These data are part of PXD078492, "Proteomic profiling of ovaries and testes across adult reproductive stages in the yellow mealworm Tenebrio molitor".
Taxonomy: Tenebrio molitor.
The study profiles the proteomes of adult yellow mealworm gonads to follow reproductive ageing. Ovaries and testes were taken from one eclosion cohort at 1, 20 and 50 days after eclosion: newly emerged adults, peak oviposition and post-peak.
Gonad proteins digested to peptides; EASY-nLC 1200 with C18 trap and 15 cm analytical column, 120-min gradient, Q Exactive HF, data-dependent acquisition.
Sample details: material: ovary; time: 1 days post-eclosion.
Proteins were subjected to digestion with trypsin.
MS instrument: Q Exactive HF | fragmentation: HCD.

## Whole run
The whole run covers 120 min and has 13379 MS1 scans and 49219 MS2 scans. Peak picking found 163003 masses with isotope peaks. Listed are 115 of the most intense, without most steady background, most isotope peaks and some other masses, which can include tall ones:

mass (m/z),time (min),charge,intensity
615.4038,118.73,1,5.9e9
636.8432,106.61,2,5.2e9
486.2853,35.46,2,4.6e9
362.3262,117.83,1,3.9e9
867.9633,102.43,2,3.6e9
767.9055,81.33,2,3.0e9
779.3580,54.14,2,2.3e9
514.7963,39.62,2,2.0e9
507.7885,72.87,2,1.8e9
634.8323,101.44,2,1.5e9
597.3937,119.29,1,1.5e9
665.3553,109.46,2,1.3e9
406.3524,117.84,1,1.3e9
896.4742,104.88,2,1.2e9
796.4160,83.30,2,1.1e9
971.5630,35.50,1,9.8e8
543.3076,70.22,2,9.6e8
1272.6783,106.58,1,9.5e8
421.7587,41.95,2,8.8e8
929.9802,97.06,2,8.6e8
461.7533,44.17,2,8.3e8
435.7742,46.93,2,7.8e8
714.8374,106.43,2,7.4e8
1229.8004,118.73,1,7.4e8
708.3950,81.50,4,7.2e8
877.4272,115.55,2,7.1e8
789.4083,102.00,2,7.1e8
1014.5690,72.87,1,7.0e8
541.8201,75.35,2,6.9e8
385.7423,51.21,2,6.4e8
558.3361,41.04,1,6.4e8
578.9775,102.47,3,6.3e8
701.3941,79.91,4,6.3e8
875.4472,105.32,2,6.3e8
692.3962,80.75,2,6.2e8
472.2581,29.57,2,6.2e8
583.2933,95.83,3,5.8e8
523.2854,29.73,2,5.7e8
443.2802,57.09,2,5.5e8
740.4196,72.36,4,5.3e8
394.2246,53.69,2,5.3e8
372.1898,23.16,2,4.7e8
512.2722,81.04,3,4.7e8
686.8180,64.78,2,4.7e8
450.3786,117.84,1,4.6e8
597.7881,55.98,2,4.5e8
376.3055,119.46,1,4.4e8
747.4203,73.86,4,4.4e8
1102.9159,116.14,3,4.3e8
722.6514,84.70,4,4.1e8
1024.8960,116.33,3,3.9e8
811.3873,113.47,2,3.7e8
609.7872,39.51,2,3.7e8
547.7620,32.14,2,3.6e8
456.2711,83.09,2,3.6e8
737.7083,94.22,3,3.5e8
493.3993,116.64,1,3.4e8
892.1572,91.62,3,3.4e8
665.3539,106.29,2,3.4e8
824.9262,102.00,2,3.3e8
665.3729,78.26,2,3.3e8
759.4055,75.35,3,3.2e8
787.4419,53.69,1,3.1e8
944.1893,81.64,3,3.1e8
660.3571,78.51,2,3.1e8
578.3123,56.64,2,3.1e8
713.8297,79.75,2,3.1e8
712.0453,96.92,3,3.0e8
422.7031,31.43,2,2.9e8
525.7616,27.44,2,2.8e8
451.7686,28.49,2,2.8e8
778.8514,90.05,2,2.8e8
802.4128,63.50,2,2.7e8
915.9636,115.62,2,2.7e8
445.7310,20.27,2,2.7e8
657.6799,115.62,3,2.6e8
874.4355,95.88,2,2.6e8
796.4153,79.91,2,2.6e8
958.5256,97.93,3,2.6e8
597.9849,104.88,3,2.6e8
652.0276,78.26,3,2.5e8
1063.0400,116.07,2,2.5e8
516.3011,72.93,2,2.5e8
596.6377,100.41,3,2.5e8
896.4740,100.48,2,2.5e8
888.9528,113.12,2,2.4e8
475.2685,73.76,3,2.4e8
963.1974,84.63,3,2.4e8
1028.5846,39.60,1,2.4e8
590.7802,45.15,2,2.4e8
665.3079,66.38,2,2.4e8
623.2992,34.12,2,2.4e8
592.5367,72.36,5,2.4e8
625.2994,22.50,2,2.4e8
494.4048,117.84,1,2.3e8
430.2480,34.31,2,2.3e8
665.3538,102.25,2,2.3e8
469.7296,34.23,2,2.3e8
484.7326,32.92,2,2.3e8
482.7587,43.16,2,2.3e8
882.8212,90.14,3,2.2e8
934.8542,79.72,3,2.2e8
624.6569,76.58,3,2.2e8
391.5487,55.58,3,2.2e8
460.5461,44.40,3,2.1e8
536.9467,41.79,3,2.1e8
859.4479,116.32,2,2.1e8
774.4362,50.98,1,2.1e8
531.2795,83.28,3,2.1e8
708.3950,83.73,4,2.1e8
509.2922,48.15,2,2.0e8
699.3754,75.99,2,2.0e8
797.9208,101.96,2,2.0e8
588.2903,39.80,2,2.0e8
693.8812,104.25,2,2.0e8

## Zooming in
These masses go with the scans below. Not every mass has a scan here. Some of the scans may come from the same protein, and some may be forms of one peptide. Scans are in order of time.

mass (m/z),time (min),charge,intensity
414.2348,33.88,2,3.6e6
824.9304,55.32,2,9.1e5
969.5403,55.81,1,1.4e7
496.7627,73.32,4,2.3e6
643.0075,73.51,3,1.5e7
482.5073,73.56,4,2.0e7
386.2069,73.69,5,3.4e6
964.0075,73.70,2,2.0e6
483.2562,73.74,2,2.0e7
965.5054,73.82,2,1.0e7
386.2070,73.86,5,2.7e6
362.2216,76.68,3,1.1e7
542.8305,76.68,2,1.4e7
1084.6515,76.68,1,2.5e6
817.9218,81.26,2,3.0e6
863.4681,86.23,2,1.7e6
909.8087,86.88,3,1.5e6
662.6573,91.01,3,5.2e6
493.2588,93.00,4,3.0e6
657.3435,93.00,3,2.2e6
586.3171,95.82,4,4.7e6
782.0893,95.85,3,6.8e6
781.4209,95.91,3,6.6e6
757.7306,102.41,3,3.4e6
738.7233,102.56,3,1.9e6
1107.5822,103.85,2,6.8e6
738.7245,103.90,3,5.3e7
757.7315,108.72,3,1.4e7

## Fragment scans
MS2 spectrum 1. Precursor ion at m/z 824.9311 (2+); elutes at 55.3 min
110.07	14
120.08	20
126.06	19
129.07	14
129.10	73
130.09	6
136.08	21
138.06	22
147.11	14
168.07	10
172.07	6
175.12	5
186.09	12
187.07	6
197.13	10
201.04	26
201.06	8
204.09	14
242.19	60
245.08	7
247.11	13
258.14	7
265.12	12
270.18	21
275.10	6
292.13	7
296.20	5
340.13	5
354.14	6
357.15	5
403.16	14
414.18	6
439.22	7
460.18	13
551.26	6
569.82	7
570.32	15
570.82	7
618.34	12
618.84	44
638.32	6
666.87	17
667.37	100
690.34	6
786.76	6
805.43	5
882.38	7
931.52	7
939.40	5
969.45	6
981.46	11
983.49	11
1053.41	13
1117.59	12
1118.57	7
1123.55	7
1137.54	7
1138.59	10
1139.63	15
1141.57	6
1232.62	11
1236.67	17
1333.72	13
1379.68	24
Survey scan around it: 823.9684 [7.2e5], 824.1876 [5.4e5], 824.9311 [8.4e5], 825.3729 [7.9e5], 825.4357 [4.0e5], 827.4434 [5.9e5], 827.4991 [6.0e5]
Candidate: (cam)-VLFDGEATEQNIKK [0.30]
Identified fragments:
120.08: immonium F
129.10: a1
130.09: y1-NH3
147.11: y1
242.19: a2
270.18: b2
690.34: y12^2
931.52: y8
1117.59: y10
1232.62: y11
1379.68: y12

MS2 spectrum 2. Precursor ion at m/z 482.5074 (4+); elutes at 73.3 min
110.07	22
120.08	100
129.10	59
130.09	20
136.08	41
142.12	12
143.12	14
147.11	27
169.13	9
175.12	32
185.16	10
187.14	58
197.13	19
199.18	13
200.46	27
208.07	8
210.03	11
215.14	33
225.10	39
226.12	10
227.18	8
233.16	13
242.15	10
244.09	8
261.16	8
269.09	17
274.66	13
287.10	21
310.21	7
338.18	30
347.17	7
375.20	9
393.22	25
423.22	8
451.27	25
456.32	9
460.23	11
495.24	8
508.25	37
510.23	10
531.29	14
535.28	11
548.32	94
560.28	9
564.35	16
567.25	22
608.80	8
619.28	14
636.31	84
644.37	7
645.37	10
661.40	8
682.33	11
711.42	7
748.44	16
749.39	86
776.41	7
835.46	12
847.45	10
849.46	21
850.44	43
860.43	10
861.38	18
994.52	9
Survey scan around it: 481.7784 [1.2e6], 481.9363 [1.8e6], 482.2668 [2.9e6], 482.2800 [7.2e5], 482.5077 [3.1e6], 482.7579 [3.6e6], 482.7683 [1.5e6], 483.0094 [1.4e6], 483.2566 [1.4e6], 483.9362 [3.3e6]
Candidate: SHLLLFLNKGEDHFEK [0.99]
Identified fragments:
110.07: immonium H
120.08: immonium F
129.10: y1-H2O
130.09: y1-NH3
147.11: y1
225.10: b2
338.18: b3
423.22: y3
451.27: b4
495.24: y8^2
560.28: y4
564.35: b5
608.80: y10^2
682.33: y11^2
711.42: b6
861.38: y7

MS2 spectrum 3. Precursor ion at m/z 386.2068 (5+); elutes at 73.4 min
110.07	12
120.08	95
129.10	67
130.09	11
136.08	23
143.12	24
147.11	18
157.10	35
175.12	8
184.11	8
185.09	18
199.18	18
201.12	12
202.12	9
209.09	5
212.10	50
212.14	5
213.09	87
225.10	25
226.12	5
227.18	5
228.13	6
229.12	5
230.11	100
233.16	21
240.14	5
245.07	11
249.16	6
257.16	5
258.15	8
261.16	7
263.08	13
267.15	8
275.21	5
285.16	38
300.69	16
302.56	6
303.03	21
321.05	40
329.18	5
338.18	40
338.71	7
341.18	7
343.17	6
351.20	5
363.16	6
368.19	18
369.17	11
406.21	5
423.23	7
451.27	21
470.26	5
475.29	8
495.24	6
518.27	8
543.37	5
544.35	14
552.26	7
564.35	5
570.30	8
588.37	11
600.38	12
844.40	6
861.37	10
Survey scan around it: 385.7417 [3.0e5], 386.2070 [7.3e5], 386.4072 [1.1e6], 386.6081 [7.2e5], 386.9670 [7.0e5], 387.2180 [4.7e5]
The same neutral mass as scan 2, at another charge and at about the same time. The peaks in common include that scan's b2, b3, b4, b5, y1, y3, y7 and y8^2.
Candidate: SHLLLFLNKGEDHFEK [0.99]
Identified fragments:
110.07: immonium H
120.08: immonium F
129.10: y1-H2O
130.09: y1-NH3
147.11: y1
225.10: b2
258.15: y2-H2O
338.18: b3
406.21: y10^3
423.23: y3
451.27: b4
495.24: y8^2
552.26: y9^2
564.35: b5
861.37: y7

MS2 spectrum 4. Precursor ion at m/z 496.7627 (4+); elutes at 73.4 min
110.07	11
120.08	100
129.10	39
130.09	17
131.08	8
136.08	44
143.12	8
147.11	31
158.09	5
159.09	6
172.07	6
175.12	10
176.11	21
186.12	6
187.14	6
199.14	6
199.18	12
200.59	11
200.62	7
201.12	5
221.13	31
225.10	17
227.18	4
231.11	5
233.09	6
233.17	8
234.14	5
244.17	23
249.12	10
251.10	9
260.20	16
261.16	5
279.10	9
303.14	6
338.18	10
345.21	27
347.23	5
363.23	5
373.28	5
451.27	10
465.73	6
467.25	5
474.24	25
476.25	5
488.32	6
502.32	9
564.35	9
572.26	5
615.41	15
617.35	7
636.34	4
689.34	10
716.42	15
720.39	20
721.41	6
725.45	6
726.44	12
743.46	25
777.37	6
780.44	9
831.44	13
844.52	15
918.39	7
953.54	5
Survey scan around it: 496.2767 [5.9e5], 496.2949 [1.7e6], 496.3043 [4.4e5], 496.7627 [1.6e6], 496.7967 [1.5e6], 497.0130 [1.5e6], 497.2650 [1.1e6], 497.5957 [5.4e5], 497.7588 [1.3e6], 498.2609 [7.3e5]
Candidate: SHLLLFLNKGEDH(cam)FEK [0.15]; else SHLLLFLNKGE(cam)DHFEK [0.10]; else SHLLLFLNKGEDHFE(cam)K [0.05]; else SHLLLFLNKGED(cam)HFEK [0.05]
Identified fragments under the best match:
110.07: immonium H
120.08: immonium F
129.10: y1-H2O
130.09: y1-NH3
147.11: y1
225.10: b2
338.18: b3
451.27: b4
474.24: y11^3
564.35: b5
572.26: y9-NH3^2
918.39: y7

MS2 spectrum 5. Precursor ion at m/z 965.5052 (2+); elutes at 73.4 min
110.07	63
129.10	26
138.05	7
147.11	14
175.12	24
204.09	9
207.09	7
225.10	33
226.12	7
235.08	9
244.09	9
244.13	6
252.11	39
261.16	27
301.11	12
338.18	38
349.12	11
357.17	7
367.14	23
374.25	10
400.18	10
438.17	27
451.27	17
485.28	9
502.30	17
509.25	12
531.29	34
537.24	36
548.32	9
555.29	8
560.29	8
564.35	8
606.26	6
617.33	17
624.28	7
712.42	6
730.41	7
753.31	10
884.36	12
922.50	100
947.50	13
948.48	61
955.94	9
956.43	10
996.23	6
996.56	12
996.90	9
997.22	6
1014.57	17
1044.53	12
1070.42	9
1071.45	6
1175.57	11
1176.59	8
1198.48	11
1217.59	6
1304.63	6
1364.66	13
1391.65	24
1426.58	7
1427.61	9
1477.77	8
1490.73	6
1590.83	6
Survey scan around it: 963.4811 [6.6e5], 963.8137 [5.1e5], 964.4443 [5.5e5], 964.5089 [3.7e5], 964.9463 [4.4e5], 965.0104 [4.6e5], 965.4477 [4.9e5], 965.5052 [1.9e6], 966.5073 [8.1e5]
Candidate: SHLLLFLN(deam)KGEDHFEK with an M+2 precursor [0.50]
Identified fragments:
110.07: immonium H
129.10: y1-H2O
147.11: y1
207.09: b2-H2O
225.10: b2
338.18: b3
374.25: internal-LLF
451.27: b4
560.29: y4
564.35: b5
922.50: b8-NH3
1217.59: y10
1364.66: y11
1590.83: y13

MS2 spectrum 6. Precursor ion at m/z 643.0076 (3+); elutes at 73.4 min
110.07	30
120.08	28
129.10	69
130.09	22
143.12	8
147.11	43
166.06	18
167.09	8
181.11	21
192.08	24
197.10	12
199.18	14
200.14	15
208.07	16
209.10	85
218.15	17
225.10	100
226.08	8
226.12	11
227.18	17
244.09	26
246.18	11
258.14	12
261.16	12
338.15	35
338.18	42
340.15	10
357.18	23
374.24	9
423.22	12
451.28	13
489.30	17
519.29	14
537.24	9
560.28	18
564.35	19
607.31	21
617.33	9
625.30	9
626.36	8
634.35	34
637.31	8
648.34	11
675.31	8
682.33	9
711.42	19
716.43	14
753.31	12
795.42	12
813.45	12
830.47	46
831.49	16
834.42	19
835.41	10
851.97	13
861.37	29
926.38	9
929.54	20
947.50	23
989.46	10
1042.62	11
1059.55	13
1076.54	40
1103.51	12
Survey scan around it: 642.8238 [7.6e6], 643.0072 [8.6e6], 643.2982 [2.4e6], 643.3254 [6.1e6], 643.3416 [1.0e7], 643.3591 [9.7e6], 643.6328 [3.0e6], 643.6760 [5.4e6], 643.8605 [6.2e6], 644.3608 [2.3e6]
Same neutral mass as scan 2, in a different charge state and at about the same time. Shared peaks include that scan's b3, b5, b6, y1, y3, y4, y7 and y11^2.
Candidate: SHLLLFLNKGEDHFEK [0.99]
Identified fragments:
110.07: immonium H
120.08: immonium F
129.10: y1-H2O
130.09: y1-NH3
147.11: y1
197.10: a2
225.10: b2
258.14: y2-H2O
338.18: b3
374.24: internal-LLF
423.22: y3
560.28: y4
564.35: b5
675.31: y5
682.33: y11^2
711.42: b6
795.42: y13^2
851.97: y14^2
861.37: y7
989.46: y8
1103.51: y9
Probably mixed in: QDLVNNLGTIAK (2+, m/z 643.36): y2 218.15, b2 244.09, b3 357.18, y5 489.30, y7 716.43, y8 830.47, y9 929.54, y10 1042.62

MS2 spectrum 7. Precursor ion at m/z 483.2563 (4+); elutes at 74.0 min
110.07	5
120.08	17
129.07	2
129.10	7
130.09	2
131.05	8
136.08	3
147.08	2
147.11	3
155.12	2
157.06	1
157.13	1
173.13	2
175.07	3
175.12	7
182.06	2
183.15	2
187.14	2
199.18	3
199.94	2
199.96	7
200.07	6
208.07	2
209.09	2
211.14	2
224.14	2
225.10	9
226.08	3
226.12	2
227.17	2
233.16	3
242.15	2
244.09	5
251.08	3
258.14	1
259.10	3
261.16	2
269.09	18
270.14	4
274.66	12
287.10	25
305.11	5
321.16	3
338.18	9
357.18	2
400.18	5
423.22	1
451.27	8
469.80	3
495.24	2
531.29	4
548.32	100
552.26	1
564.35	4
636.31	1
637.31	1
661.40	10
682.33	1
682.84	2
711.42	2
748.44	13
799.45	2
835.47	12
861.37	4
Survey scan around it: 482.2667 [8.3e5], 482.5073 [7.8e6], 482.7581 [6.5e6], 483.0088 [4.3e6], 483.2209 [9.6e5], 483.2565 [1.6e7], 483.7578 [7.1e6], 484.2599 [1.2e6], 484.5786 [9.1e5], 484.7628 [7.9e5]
Candidate: SHLLLFLNKGEDHFEK with an M+3 precursor [0.65]; else SHLLLFLN(deam)KGEDHFEK with an M+2 precursor [0.20]
Identified fragments under the best match:
110.07: immonium H
120.08: immonium F
129.10: y1-H2O
130.09: y1-NH3
147.11: y1
225.10: b2
258.14: y2-H2O
338.18: b3
423.22: y3
451.27: b4
495.24: y8^2
552.26: y9^2
564.35: b5
682.33: y11^2
682.84: y11^2 M+1
711.42: b6
861.37: y7

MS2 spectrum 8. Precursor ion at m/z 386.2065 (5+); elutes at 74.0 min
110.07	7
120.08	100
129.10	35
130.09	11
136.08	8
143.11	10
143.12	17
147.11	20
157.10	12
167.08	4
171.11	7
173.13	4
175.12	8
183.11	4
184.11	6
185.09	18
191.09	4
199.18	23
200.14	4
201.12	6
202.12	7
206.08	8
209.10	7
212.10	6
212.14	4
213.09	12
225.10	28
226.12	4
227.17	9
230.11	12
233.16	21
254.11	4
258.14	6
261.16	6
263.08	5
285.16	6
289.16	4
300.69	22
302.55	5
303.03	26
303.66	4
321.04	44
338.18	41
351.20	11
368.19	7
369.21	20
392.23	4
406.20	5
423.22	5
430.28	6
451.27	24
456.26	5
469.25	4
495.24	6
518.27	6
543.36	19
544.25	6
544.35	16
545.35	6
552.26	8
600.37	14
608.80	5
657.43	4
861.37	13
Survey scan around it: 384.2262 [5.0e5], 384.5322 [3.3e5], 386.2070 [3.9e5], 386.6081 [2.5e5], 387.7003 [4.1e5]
Same precursor as scan 3. The peaks in common include scan 3's b3, b4, y1, y3, y7, y8^2, y9^2 and y10^3.
Candidate: SHLLLFLNKGEDHFEK [0.99]
Identified fragments:
110.07: immonium H
120.08: immonium F
129.10: y1-H2O
130.09: y1-NH3
147.11: y1
225.10: b2
258.14: y2-H2O
338.18: b3
406.20: y10^3
423.22: y3
451.27: b4
495.24: y8^2
552.26: y9^2
608.80: y10^2
861.37: y7

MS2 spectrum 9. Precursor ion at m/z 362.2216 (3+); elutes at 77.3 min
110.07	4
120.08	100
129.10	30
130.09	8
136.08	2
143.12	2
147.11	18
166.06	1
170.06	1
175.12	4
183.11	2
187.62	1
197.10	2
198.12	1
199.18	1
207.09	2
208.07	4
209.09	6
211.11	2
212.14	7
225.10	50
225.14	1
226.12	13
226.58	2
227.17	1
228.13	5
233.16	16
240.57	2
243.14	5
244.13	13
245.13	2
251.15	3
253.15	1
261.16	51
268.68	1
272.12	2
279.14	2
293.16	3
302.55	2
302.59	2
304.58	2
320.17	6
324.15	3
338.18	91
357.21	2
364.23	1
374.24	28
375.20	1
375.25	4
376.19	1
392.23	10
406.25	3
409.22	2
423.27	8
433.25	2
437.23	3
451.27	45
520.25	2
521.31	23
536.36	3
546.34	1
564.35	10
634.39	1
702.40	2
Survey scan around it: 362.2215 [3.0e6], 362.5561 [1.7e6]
Relative to scan 8, this peptide measures about 842.35 Da lighter. Shared peaks include scan 8's b2, b3, b4 and y1. Shifted by that mass, divided by the ion's charge: that scan's y10^2 to 187.62 (y3^2 here).
Candidate: SHLLLFLNK [0.99]
Identified fragments:
110.07: immonium H
120.08: immonium F
129.10: y1-H2O
130.09: y1-NH3
147.11: y1
187.62: y3^2
197.10: a2
199.18: internal-LL-CO
207.09: b2-H2O
225.10: b2
227.17: internal-LL
228.13: internal-LN
243.14: y2-H2O
244.13: y2-NH3
251.15: internal-HL
261.16: y2
320.17: b3-H2O
338.18: b3
357.21: y3-NH3
364.23: internal-HLL
374.24: y3
423.27: a4
433.25: b4-H2O
451.27: b4
521.31: y4
546.34: b5-H2O
564.35: b5
634.39: y5

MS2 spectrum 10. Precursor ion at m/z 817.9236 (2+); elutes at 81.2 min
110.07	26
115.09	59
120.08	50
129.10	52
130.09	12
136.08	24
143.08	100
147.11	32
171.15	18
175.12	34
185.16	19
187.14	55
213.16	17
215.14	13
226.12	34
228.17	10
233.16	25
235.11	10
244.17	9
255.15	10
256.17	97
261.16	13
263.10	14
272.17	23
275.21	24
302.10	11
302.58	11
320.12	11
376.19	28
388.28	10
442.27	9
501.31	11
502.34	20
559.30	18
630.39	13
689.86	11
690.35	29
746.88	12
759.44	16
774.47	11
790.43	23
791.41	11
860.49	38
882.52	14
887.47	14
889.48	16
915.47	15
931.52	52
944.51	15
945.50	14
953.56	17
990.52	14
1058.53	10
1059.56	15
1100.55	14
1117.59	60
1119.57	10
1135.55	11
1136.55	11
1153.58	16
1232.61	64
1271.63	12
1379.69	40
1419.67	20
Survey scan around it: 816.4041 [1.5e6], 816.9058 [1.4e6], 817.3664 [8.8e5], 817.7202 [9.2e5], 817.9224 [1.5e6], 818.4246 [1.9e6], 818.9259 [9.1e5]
Candidate: (carb)-VLFDGEATEQNIKK [0.85]
Identified fragments:
115.09: a1
120.08: immonium F
129.10: y1-H2O
130.09: y1-NH3
143.08: b1
147.11: y1
228.17: a2
233.16: internal-LF-CO
235.11: internal-FD-CO
256.17: b2
261.16: internal-LF
263.10: internal-FD
275.21: y2
302.10: internal-DGE
320.12: internal-FDG
376.19: internal-LFD
502.34: y4
559.30: y10^2
630.39: y5
690.35: y12^2
746.88: y13^2
759.44: y6
860.49: y7
931.52: y8
1100.55: y10-NH3
1117.59: y10
1232.61: y11
1379.69: y12

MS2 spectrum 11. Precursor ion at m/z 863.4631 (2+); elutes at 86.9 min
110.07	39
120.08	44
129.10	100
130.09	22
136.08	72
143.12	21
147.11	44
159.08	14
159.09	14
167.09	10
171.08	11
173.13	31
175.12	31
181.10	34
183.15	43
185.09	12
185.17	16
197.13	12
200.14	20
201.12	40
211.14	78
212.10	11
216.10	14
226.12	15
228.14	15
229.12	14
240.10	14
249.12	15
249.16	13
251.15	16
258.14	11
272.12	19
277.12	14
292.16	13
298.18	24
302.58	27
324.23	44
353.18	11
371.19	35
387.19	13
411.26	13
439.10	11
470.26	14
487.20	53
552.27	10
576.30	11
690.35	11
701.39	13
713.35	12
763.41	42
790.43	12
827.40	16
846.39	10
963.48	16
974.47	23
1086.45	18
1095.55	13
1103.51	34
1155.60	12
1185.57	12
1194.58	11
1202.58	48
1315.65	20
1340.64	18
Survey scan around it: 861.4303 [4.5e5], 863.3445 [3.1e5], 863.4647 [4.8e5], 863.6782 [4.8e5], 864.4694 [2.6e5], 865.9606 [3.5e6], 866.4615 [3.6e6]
Candidate: SLPLIVEFNHETAQK [0.99]
Identified fragments:
110.07: immonium H
120.08: immonium F
129.10: y1-H2O
130.09: y1-NH3
147.11: y1
173.13: a2
201.12: b2
258.14: y2-NH3
298.18: b3
324.23: internal-LPL
411.26: b4
576.30: y5
713.35: y6
763.41: y13^2
827.40: y7
974.47: y8
1103.51: y9
1185.57: y10-NH3
1202.58: y10
1315.65: y11

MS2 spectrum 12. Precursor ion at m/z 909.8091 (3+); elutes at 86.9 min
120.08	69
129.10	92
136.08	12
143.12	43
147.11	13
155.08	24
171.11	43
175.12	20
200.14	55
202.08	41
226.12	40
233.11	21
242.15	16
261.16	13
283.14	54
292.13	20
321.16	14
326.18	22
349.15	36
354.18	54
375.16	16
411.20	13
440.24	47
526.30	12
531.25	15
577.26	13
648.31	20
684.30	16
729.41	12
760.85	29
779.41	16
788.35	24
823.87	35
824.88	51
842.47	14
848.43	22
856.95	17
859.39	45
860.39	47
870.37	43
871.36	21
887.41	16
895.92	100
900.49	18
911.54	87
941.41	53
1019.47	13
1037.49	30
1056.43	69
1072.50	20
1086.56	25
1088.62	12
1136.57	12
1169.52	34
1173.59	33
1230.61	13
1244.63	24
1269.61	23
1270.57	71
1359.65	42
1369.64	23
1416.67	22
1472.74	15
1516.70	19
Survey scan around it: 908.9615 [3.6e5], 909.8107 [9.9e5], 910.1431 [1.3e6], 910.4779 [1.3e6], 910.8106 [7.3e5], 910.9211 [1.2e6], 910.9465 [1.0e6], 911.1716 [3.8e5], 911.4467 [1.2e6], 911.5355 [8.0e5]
Candidate: AVAKPFKEQVLFVTIDAGEEDHQR [0.99]
Identified fragments:
120.08: immonium F
143.12: a2
171.11: b2
175.12: y1
242.15: b3
440.24: y3
684.30: y5
870.37: y7
941.41: y8
1056.43: y9
1169.52: y10
1270.57: y11
1369.64: y12
1516.70: y13

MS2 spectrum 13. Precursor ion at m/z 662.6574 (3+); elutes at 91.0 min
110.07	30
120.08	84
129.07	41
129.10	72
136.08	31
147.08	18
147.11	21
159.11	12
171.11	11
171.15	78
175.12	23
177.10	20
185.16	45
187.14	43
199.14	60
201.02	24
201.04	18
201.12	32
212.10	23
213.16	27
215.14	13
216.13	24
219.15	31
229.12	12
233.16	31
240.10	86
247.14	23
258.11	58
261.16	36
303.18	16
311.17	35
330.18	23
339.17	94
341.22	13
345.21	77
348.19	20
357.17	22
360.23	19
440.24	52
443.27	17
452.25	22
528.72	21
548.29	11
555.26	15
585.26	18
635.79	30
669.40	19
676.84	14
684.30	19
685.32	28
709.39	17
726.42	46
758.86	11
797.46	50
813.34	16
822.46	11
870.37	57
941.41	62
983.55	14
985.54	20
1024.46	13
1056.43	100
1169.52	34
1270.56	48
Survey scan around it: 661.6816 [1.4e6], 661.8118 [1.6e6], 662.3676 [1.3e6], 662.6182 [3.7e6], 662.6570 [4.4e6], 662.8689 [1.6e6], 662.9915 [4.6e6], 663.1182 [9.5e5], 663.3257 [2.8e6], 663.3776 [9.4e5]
Relative to scan 12, this peptide measures about 741.46 Da lighter. Recurring here: that scan's y1, y3, y5, y7, y8, y9, y10 and y11.
Candidate: EQVLFVTIDAGEEDHQR [0.99]
Identified fragments:
110.07: immonium H
120.08: immonium F
129.07: internal-AG
175.12: y1
185.16: internal-VL-CO
187.14: internal-TI-CO
201.12: internal-VT
213.16: internal-VL
215.14: internal-TI
219.15: internal-FV-CO
229.12: internal-ID
233.16: internal-LF-CO
240.10: b2-H2O
247.14: internal-FV
258.11: b2
261.16: internal-LF
303.18: y2
339.17: b3-H2O
341.22: internal-QVL
348.19: internal-FVT
357.17: b3
360.23: internal-VLF
440.24: y3
452.25: b4-H2O
528.72: y9^2
555.26: y4
585.26: y10^2
635.79: y11^2
684.30: y5
685.32: y12^2
758.86: y13^2
813.34: y6
870.37: y7
941.41: y8
1056.43: y9
1169.52: y10
1270.56: y11

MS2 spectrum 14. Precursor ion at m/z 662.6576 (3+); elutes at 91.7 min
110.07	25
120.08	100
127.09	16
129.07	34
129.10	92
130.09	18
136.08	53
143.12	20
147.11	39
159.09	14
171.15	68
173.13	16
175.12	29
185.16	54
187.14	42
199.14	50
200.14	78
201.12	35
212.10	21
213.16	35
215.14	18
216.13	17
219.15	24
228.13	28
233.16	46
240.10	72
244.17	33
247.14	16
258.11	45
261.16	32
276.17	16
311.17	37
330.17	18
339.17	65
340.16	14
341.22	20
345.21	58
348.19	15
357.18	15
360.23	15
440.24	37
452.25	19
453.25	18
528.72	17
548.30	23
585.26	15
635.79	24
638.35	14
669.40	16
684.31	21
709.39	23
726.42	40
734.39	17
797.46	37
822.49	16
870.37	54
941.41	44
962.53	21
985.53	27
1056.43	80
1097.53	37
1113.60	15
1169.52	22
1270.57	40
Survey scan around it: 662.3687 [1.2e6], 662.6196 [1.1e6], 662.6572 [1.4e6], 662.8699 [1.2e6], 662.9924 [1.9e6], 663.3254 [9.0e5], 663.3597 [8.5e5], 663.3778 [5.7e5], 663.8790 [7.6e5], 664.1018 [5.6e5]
Same precursor as scan 13. The peaks in common include that scan's y7, y8, y9, y9^2, y10, y10^2, y11 and y11^2.
Candidate: EQVLFVTIDAGEEDHQR [0.99]
Identified fragments:
110.07: immonium H
120.08: immonium F
175.12: y1
240.10: b2-H2O
258.11: b2
339.17: b3-H2O
341.22: internal-QVL
348.19: internal-FVT
357.18: b3
360.23: internal-VLF
440.24: y3
452.25: b4-H2O
528.72: y9^2
585.26: y10^2
635.79: y11^2
684.31: y5
870.37: y7
941.41: y8
1056.43: y9
1169.52: y10
1270.57: y11

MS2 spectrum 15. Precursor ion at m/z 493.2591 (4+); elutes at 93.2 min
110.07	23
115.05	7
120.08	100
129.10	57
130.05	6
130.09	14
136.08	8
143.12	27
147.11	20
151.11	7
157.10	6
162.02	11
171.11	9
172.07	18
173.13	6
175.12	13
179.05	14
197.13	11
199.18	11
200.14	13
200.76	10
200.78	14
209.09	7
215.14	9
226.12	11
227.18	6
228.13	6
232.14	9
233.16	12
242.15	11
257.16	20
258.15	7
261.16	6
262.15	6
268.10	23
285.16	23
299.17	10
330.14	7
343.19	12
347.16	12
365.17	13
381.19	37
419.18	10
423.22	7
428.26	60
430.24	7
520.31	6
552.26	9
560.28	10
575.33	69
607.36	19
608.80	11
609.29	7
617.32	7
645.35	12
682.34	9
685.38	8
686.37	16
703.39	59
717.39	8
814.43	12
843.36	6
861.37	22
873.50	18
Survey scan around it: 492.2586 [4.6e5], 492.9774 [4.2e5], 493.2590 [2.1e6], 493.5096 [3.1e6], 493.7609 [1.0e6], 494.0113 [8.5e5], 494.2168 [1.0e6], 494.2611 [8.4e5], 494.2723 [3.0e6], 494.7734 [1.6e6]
Relative to scan 6, the neutral mass is about 43.01 Da heavier. Shared peaks include that scan's y1, y3, y4, y7 and y11^2. Shifted by that mass: that scan's b2 to 268.10, b3 to 381.19, b5 to 607.36.
Candidate: (carb)-SHLLLFLNKGEDHFEK [0.85]
Identified fragments:
110.07: immonium H
120.08: immonium F
129.10: y1-H2O
130.09: y1-NH3
147.11: y1
258.15: y2-H2O
268.10: b2
381.19: b3
423.22: y3
552.26: y9^2
560.28: y4
575.33: b10-NH3^2
607.36: b5
608.80: y10^2
682.34: y11^2
843.36: y7-H2O
861.37: y7

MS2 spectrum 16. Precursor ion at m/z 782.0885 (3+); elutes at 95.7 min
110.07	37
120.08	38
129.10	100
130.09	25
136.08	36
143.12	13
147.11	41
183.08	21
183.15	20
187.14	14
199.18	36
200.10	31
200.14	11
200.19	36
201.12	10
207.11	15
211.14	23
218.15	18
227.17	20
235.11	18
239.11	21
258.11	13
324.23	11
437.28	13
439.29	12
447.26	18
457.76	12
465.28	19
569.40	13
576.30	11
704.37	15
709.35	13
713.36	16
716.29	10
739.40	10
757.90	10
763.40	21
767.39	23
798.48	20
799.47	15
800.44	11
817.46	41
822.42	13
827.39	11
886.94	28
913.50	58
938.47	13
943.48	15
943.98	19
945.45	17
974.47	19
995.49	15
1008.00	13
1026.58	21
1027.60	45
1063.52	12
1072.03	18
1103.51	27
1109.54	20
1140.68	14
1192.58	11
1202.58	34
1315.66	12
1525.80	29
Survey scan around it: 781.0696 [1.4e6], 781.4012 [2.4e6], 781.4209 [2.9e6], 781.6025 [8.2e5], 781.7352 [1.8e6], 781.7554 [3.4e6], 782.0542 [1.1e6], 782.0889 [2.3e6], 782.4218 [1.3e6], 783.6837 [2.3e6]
Candidate: KFVAGNSLPLIVEFNHETAQK with an M+2 precursor [0.85]; else KFVAGNSLPLIVEFNHETQAK with an M+2 precursor [0.15]
Identified fragments under the best match:
110.07: immonium H
120.08: immonium F
129.10: y1-H2O
130.09: y1-NH3
147.11: y1
324.23: internal-LPL
447.26: y4
457.76: b9^2
576.30: y5
704.37: b7
713.36: y6
763.40: y13^2
800.44: b8-NH3
817.46: b8
827.39: y7
974.47: y8
1027.60: b10
1103.51: y9
1140.68: b11
1202.58: y10
1315.66: y11
1525.80: y13

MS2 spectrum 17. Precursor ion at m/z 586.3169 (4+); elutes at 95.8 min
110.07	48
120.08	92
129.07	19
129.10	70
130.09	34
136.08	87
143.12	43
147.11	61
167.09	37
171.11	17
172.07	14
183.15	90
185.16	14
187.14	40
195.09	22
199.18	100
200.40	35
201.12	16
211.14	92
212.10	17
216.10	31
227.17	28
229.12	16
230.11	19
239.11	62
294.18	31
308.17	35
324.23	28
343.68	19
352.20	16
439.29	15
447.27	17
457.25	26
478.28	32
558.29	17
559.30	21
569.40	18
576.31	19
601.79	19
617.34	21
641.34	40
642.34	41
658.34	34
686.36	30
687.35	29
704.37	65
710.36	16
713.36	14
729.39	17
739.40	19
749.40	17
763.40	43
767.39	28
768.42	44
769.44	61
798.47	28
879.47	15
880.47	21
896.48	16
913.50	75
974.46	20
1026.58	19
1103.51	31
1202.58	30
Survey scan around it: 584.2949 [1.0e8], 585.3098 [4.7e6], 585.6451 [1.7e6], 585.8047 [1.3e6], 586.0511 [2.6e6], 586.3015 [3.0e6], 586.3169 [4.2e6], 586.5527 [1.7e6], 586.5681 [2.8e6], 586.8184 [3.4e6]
Relative to scan 11, the neutral mass is about 616.33 Da heavier. The peaks in common include scan 11's y1, y6, y8, y9, y10 and y13^2.
Candidate: KFVAGNSLPLIVEFNHETAQK [0.99]
Identified fragments:
110.07: immonium H
120.08: immonium F
129.10: y1-H2O
130.09: y1-NH3
147.11: y1
324.23: internal-LPL
343.68: b7-H2O^2
558.29: y5-H2O
601.79: y10^2
617.34: b6
658.34: y11^2
686.36: b7-H2O
687.35: b7-NH3
704.37: b7
713.36: y6
763.40: y13^2
974.46: y8
1103.51: y9
1202.58: y10

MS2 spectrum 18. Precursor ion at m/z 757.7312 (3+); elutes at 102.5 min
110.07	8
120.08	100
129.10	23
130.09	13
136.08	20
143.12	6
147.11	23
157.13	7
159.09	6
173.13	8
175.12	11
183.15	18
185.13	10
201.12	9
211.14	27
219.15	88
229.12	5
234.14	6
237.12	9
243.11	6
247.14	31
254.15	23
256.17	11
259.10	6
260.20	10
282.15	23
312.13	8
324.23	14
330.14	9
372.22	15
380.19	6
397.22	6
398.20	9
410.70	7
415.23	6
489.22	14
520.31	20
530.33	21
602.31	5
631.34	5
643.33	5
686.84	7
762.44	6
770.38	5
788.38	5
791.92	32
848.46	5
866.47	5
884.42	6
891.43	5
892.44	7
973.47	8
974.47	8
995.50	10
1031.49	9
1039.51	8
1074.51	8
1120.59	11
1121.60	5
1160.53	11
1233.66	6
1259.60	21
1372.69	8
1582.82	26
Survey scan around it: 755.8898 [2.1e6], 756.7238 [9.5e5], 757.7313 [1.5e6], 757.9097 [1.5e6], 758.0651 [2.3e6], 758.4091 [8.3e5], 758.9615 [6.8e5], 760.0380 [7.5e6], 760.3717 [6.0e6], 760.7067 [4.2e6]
Candidate: FVAGNSLPLIVEFNH(cam)ETAQK [0.50]; else FVAGNSLPLIVEFNHE(cam)TAQK [0.20]
Identified fragments under the best match:
110.07: immonium H
120.08: immonium F
129.10: y1-H2O
130.09: y1-NH3
147.11: y1
173.13: internal-SL-CO
183.15: internal-LP-CO
201.12: internal-SL
211.14: internal-LP
219.15: a2
229.12: internal-VE
243.11: internal-AGN
247.14: b2
259.10: internal-GNS
324.23: internal-LPL
330.14: internal-AGNS
686.84: y11^2
770.38: y6
791.92: y13^2
884.42: y7
1031.49: y8
1160.53: y9
1259.60: y10
1372.69: y11
1582.82: y13

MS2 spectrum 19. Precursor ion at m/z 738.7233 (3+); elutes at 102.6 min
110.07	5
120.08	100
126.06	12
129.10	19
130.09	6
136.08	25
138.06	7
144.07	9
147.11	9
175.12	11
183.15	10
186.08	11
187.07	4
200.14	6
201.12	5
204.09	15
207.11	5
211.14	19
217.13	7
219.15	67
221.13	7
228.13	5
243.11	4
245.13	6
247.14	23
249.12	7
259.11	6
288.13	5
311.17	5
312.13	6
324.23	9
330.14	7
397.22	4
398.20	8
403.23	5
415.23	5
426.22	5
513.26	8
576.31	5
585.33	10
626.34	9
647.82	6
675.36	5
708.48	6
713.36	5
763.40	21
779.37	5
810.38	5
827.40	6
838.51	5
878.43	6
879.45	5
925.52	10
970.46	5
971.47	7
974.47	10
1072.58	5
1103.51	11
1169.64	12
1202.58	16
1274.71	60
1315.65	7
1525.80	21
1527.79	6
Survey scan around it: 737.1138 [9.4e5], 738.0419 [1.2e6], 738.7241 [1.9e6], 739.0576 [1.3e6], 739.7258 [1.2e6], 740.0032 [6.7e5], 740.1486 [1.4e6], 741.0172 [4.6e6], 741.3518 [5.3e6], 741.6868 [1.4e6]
Against scan 17, the neutral mass is about 128.09 Da lighter. Shared peaks include scan 17's y1, y6, y8, y9, y10 and y13^2.
Candidate: FVAGNSLPLIVEFNHETAQK [0.99]
Identified fragments:
110.07: immonium H
120.08: immonium F
129.10: y1-H2O
130.09: y1-NH3
147.11: y1
183.15: internal-LP-CO
201.12: internal-SL
211.14: internal-LP
219.15: a2
228.13: internal-VAG
243.11: internal-AGN
247.14: b2
259.11: internal-GNS
324.23: internal-LPL
330.14: internal-AGNS
713.36: y6
763.40: y13^2
810.38: y7-NH3
827.40: y7
974.47: y8
1103.51: y9
1202.58: y10
1315.65: y11
1525.80: y13

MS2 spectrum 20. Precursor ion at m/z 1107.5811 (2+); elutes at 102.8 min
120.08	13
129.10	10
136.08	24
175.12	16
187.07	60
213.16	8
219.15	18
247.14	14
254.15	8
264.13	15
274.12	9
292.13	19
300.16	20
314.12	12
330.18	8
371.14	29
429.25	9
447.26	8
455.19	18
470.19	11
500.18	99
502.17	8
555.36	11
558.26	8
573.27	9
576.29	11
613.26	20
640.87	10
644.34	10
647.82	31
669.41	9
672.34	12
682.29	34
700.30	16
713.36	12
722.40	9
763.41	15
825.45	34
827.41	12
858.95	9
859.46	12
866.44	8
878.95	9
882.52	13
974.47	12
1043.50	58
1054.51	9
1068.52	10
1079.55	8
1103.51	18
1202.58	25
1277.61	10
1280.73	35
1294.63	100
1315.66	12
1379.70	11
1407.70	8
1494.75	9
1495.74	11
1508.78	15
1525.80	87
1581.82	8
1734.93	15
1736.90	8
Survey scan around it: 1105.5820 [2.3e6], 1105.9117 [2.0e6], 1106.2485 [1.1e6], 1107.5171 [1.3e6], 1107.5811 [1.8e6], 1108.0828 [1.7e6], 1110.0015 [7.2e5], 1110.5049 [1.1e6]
Same neutral mass as scan 19, in a different charge state and at about the same time. Shared peaks include scan 19's y6, y7, y8, y9, y10, y11, y13 and y13^2.
Candidate: FVAGNSLPLIVEFNHETAQK [0.99]
Identified fragments:
120.08: immonium F
129.10: y1-H2O
219.15: a2
247.14: b2
429.25: y4-H2O
447.26: y4
558.26: b6-H2O
576.29: y5
672.34: b7-NH3
713.36: y6
763.41: y13^2
827.41: y7
974.47: y8
1103.51: y9
1202.58: y10
1315.66: y11
1508.78: y13-NH3
1525.80: y13

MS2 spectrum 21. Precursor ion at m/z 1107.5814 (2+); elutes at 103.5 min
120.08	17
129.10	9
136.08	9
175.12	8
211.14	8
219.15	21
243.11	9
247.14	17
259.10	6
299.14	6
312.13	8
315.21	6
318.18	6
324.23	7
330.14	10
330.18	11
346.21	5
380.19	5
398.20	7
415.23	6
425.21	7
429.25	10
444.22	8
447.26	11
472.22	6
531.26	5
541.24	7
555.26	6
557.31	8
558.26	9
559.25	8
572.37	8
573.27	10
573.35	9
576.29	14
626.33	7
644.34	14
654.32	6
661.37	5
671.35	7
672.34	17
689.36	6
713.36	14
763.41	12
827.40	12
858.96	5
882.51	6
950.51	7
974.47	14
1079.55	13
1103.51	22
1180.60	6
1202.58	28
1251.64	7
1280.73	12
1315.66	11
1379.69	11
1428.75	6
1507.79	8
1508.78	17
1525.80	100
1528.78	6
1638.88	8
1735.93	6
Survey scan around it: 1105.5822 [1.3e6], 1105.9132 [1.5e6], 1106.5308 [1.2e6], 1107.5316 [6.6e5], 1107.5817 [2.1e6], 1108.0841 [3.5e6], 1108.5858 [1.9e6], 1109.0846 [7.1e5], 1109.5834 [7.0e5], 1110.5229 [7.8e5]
The same neutral mass as scan 19, at another charge. The peaks in common include that scan's y6, y7, y8, y9, y10, y11, y13 and y13^2.
Candidate: FVAGNSLPLIVEFNHETAQK [0.99]
Identified fragments:
120.08: immonium F
129.10: y1-H2O
211.14: internal-LP
219.15: a2
243.11: internal-AGN
247.14: b2
259.10: internal-GNS
318.18: b3
324.23: internal-LPL
330.14: internal-AGNS
346.21: y3
447.26: y4
472.22: b5-NH3
558.26: b6-H2O
559.25: b6-NH3
661.37: a7
671.35: b7-H2O
672.34: b7-NH3
689.36: b7
713.36: y6
763.41: y13^2
827.40: y7
974.47: y8
1103.51: y9
1202.58: y10
1315.66: y11
1428.75: y12
1507.79: y13-H2O
1508.78: y13-NH3
1525.80: y13

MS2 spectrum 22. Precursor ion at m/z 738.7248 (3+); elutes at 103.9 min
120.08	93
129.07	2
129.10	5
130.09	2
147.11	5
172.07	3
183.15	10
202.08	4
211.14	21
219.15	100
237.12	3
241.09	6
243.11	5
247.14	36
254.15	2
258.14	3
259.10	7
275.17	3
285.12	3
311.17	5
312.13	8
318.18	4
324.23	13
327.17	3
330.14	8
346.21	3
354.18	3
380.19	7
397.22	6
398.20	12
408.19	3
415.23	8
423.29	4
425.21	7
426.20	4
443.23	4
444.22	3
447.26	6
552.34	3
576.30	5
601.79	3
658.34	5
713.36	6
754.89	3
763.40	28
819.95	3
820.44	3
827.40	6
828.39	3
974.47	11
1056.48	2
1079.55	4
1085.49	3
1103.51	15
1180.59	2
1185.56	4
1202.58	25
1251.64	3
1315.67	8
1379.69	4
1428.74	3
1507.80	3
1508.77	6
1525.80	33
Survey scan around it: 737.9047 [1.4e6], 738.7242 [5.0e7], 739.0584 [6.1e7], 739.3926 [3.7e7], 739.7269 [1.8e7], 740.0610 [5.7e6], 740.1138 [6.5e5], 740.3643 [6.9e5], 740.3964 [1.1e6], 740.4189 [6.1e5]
Same neutral mass as scan 21, at another charge and at about the same time. The peaks in common include that scan's y7, y8, y9, y10, y11, y12, y13 and y13^2.
Candidate: FVAGNSLPLIVEFNHETAQK [0.99]
Identified fragments:
120.08: immonium F
129.07: internal-AG
129.10: y1-H2O
130.09: y1-NH3
147.11: y1
172.07: internal-GN
183.15: internal-LP-CO
202.08: internal-NS
211.14: internal-LP
219.15: a2
241.09: internal-GNS-H2O
243.11: internal-AGN
247.14: b2
258.14: y2-NH3
259.10: internal-GNS
275.17: y2
318.18: b3
324.23: internal-LPL
330.14: internal-AGNS
346.21: y3
423.29: internal-PLIV
447.26: y4
552.34: internal-PLIVE
576.30: y5
601.79: y10^2
658.34: y11^2
713.36: y6
754.89: y13-NH3^2
763.40: y13^2
827.40: y7
974.47: y8
1085.49: y9-H2O
1103.51: y9
1185.56: y10-NH3
1202.58: y10
1315.67: y11
1428.74: y12
1507.80: y13-H2O
1508.77: y13-NH3
1525.80: y13

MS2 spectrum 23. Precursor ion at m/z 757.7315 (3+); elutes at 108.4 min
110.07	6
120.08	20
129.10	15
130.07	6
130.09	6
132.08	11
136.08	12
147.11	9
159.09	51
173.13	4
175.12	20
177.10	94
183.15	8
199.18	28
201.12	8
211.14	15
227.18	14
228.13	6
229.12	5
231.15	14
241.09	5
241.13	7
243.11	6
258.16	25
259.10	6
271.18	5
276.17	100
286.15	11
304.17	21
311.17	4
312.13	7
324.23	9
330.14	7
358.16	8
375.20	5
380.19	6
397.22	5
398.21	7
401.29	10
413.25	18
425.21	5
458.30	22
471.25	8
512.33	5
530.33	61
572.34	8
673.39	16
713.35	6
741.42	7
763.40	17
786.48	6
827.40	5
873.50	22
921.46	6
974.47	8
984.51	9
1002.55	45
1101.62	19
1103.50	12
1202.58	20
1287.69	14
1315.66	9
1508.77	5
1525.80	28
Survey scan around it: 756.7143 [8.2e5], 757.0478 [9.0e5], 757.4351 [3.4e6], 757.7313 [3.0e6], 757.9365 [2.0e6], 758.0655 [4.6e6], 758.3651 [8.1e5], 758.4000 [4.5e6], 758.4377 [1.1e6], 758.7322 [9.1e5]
Compared with scan 22, the neutral mass is about 57.02 Da heavier. Recurring here: that scan's y1, y7, y8, y9, y10, y11, y13 and y13^2. Shifted by that mass: scan 22's b2 to 304.17, b3 to 375.20.
Candidate: (cam)-FVAGNSLPLIVEFNHETAQK [0.65]
Identified fragments:
110.07: immonium H
120.08: immonium F
129.10: y1-H2O
130.09: y1-NH3
147.11: y1
177.10: a1
228.13: internal-VAG
241.09: internal-GNS-H2O
243.11: internal-AGN
259.10: internal-GNS
276.17: a2
286.15: b2-H2O
304.17: b2
324.23: internal-LPL
330.14: internal-AGNS
375.20: b3
763.40: y13^2
827.40: y7
974.47: y8
984.51: y18^2
1103.50: y9
1202.58: y10
1315.66: y11
1508.77: y13-NH3
1525.80: y13

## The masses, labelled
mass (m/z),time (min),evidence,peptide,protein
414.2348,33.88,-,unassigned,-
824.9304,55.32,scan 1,(cam)-VLFDGEATEQNIKK (only a guess),"Protein disulfide-isomerase (A0A8J6HC11), if the peptide is right"
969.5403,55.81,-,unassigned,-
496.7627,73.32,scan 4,SHLLLFLNKGEDH(cam)FEK (only a guess),"Protein disulfide-isomerase (A0A8J6HC11), if the peptide is right"
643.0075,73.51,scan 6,SHLLLFLNKGEDHFEK,Protein disulfide-isomerase (A0A8J6HC11)
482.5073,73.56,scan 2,SHLLLFLNKGEDHFEK,Protein disulfide-isomerase (A0A8J6HC11)
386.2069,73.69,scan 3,SHLLLFLNKGEDHFEK,Protein disulfide-isomerase (A0A8J6HC11)
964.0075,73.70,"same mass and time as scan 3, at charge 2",SHLLLFLNKGEDHFEK,Protein disulfide-isomerase (A0A8J6HC11)
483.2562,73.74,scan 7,SHLLLFLNKGEDHFEK with an M+3 precursor (uncertain),Protein disulfide-isomerase (A0A8J6HC11)
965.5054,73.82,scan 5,SHLLLFLN(deam)KGEDHFEK with an M+2 precursor (only a guess),"Protein disulfide-isomerase (A0A8J6HC11), if the peptide is right"
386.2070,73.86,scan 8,SHLLLFLNKGEDHFEK,Protein disulfide-isomerase (A0A8J6HC11)
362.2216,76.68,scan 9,SHLLLFLNK,Protein disulfide-isomerase (A0A8J6HC11)
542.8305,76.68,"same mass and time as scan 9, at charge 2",SHLLLFLNK,Protein disulfide-isomerase (A0A8J6HC11)
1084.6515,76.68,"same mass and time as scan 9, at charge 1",SHLLLFLNK,Protein disulfide-isomerase (A0A8J6HC11)
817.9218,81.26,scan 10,(carb)-VLFDGEATEQNIKK,Protein disulfide-isomerase (A0A8J6HC11)
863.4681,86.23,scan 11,SLPLIVEFNHETAQK,Protein disulfide-isomerase (A0A8J6HC11)
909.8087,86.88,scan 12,AVAKPFKEQVLFVTIDAGEEDHQR,Protein disulfide-isomerase (A0A8J6HC11)
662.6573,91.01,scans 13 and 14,EQVLFVTIDAGEEDHQR,Protein disulfide-isomerase (A0A8J6HC11)
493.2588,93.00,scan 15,(carb)-SHLLLFLNKGEDHFEK,Protein disulfide-isomerase (A0A8J6HC11)
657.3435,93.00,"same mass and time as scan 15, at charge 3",(carb)-SHLLLFLNKGEDHFEK,Protein disulfide-isomerase (A0A8J6HC11)
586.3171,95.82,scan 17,KFVAGNSLPLIVEFNHETAQK,Protein disulfide-isomerase (A0A8J6HC11)
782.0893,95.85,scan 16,KFVAGNSLPLIVEFNHETAQK with an M+2 precursor,Protein disulfide-isomerase (A0A8J6HC11)
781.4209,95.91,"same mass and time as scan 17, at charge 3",KFVAGNSLPLIVEFNHETAQK,Protein disulfide-isomerase (A0A8J6HC11)
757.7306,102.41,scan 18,FVAGNSLPLIVEFNH(cam)ETAQK (only a guess),"Protein disulfide-isomerase (A0A8J6HC11), if the peptide is right"
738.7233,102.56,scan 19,FVAGNSLPLIVEFNHETAQK,Protein disulfide-isomerase (A0A8J6HC11)
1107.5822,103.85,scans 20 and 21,FVAGNSLPLIVEFNHETAQK,Protein disulfide-isomerase (A0A8J6HC11)
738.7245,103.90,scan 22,FVAGNSLPLIVEFNHETAQK,Protein disulfide-isomerase (A0A8J6HC11)
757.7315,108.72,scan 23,(cam)-FVAGNSLPLIVEFNHETAQK (uncertain),"Protein disulfide-isomerase (A0A8J6HC11), if the peptide is right"

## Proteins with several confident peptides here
- Scans 2, 3, 6, 7, 8, 9, 10, 11, 12, 13, 14, 15, 16, 17, 19, 20, 21 and 22: 8 peptides of Protein disulfide-isomerase (GEV33_011482, A0A8J6HC11). These scans cover residues 214-247, 255-270 and 277-300 of its 498 residues. Scans 1, 4, 5, 18 and 23 may belong here too.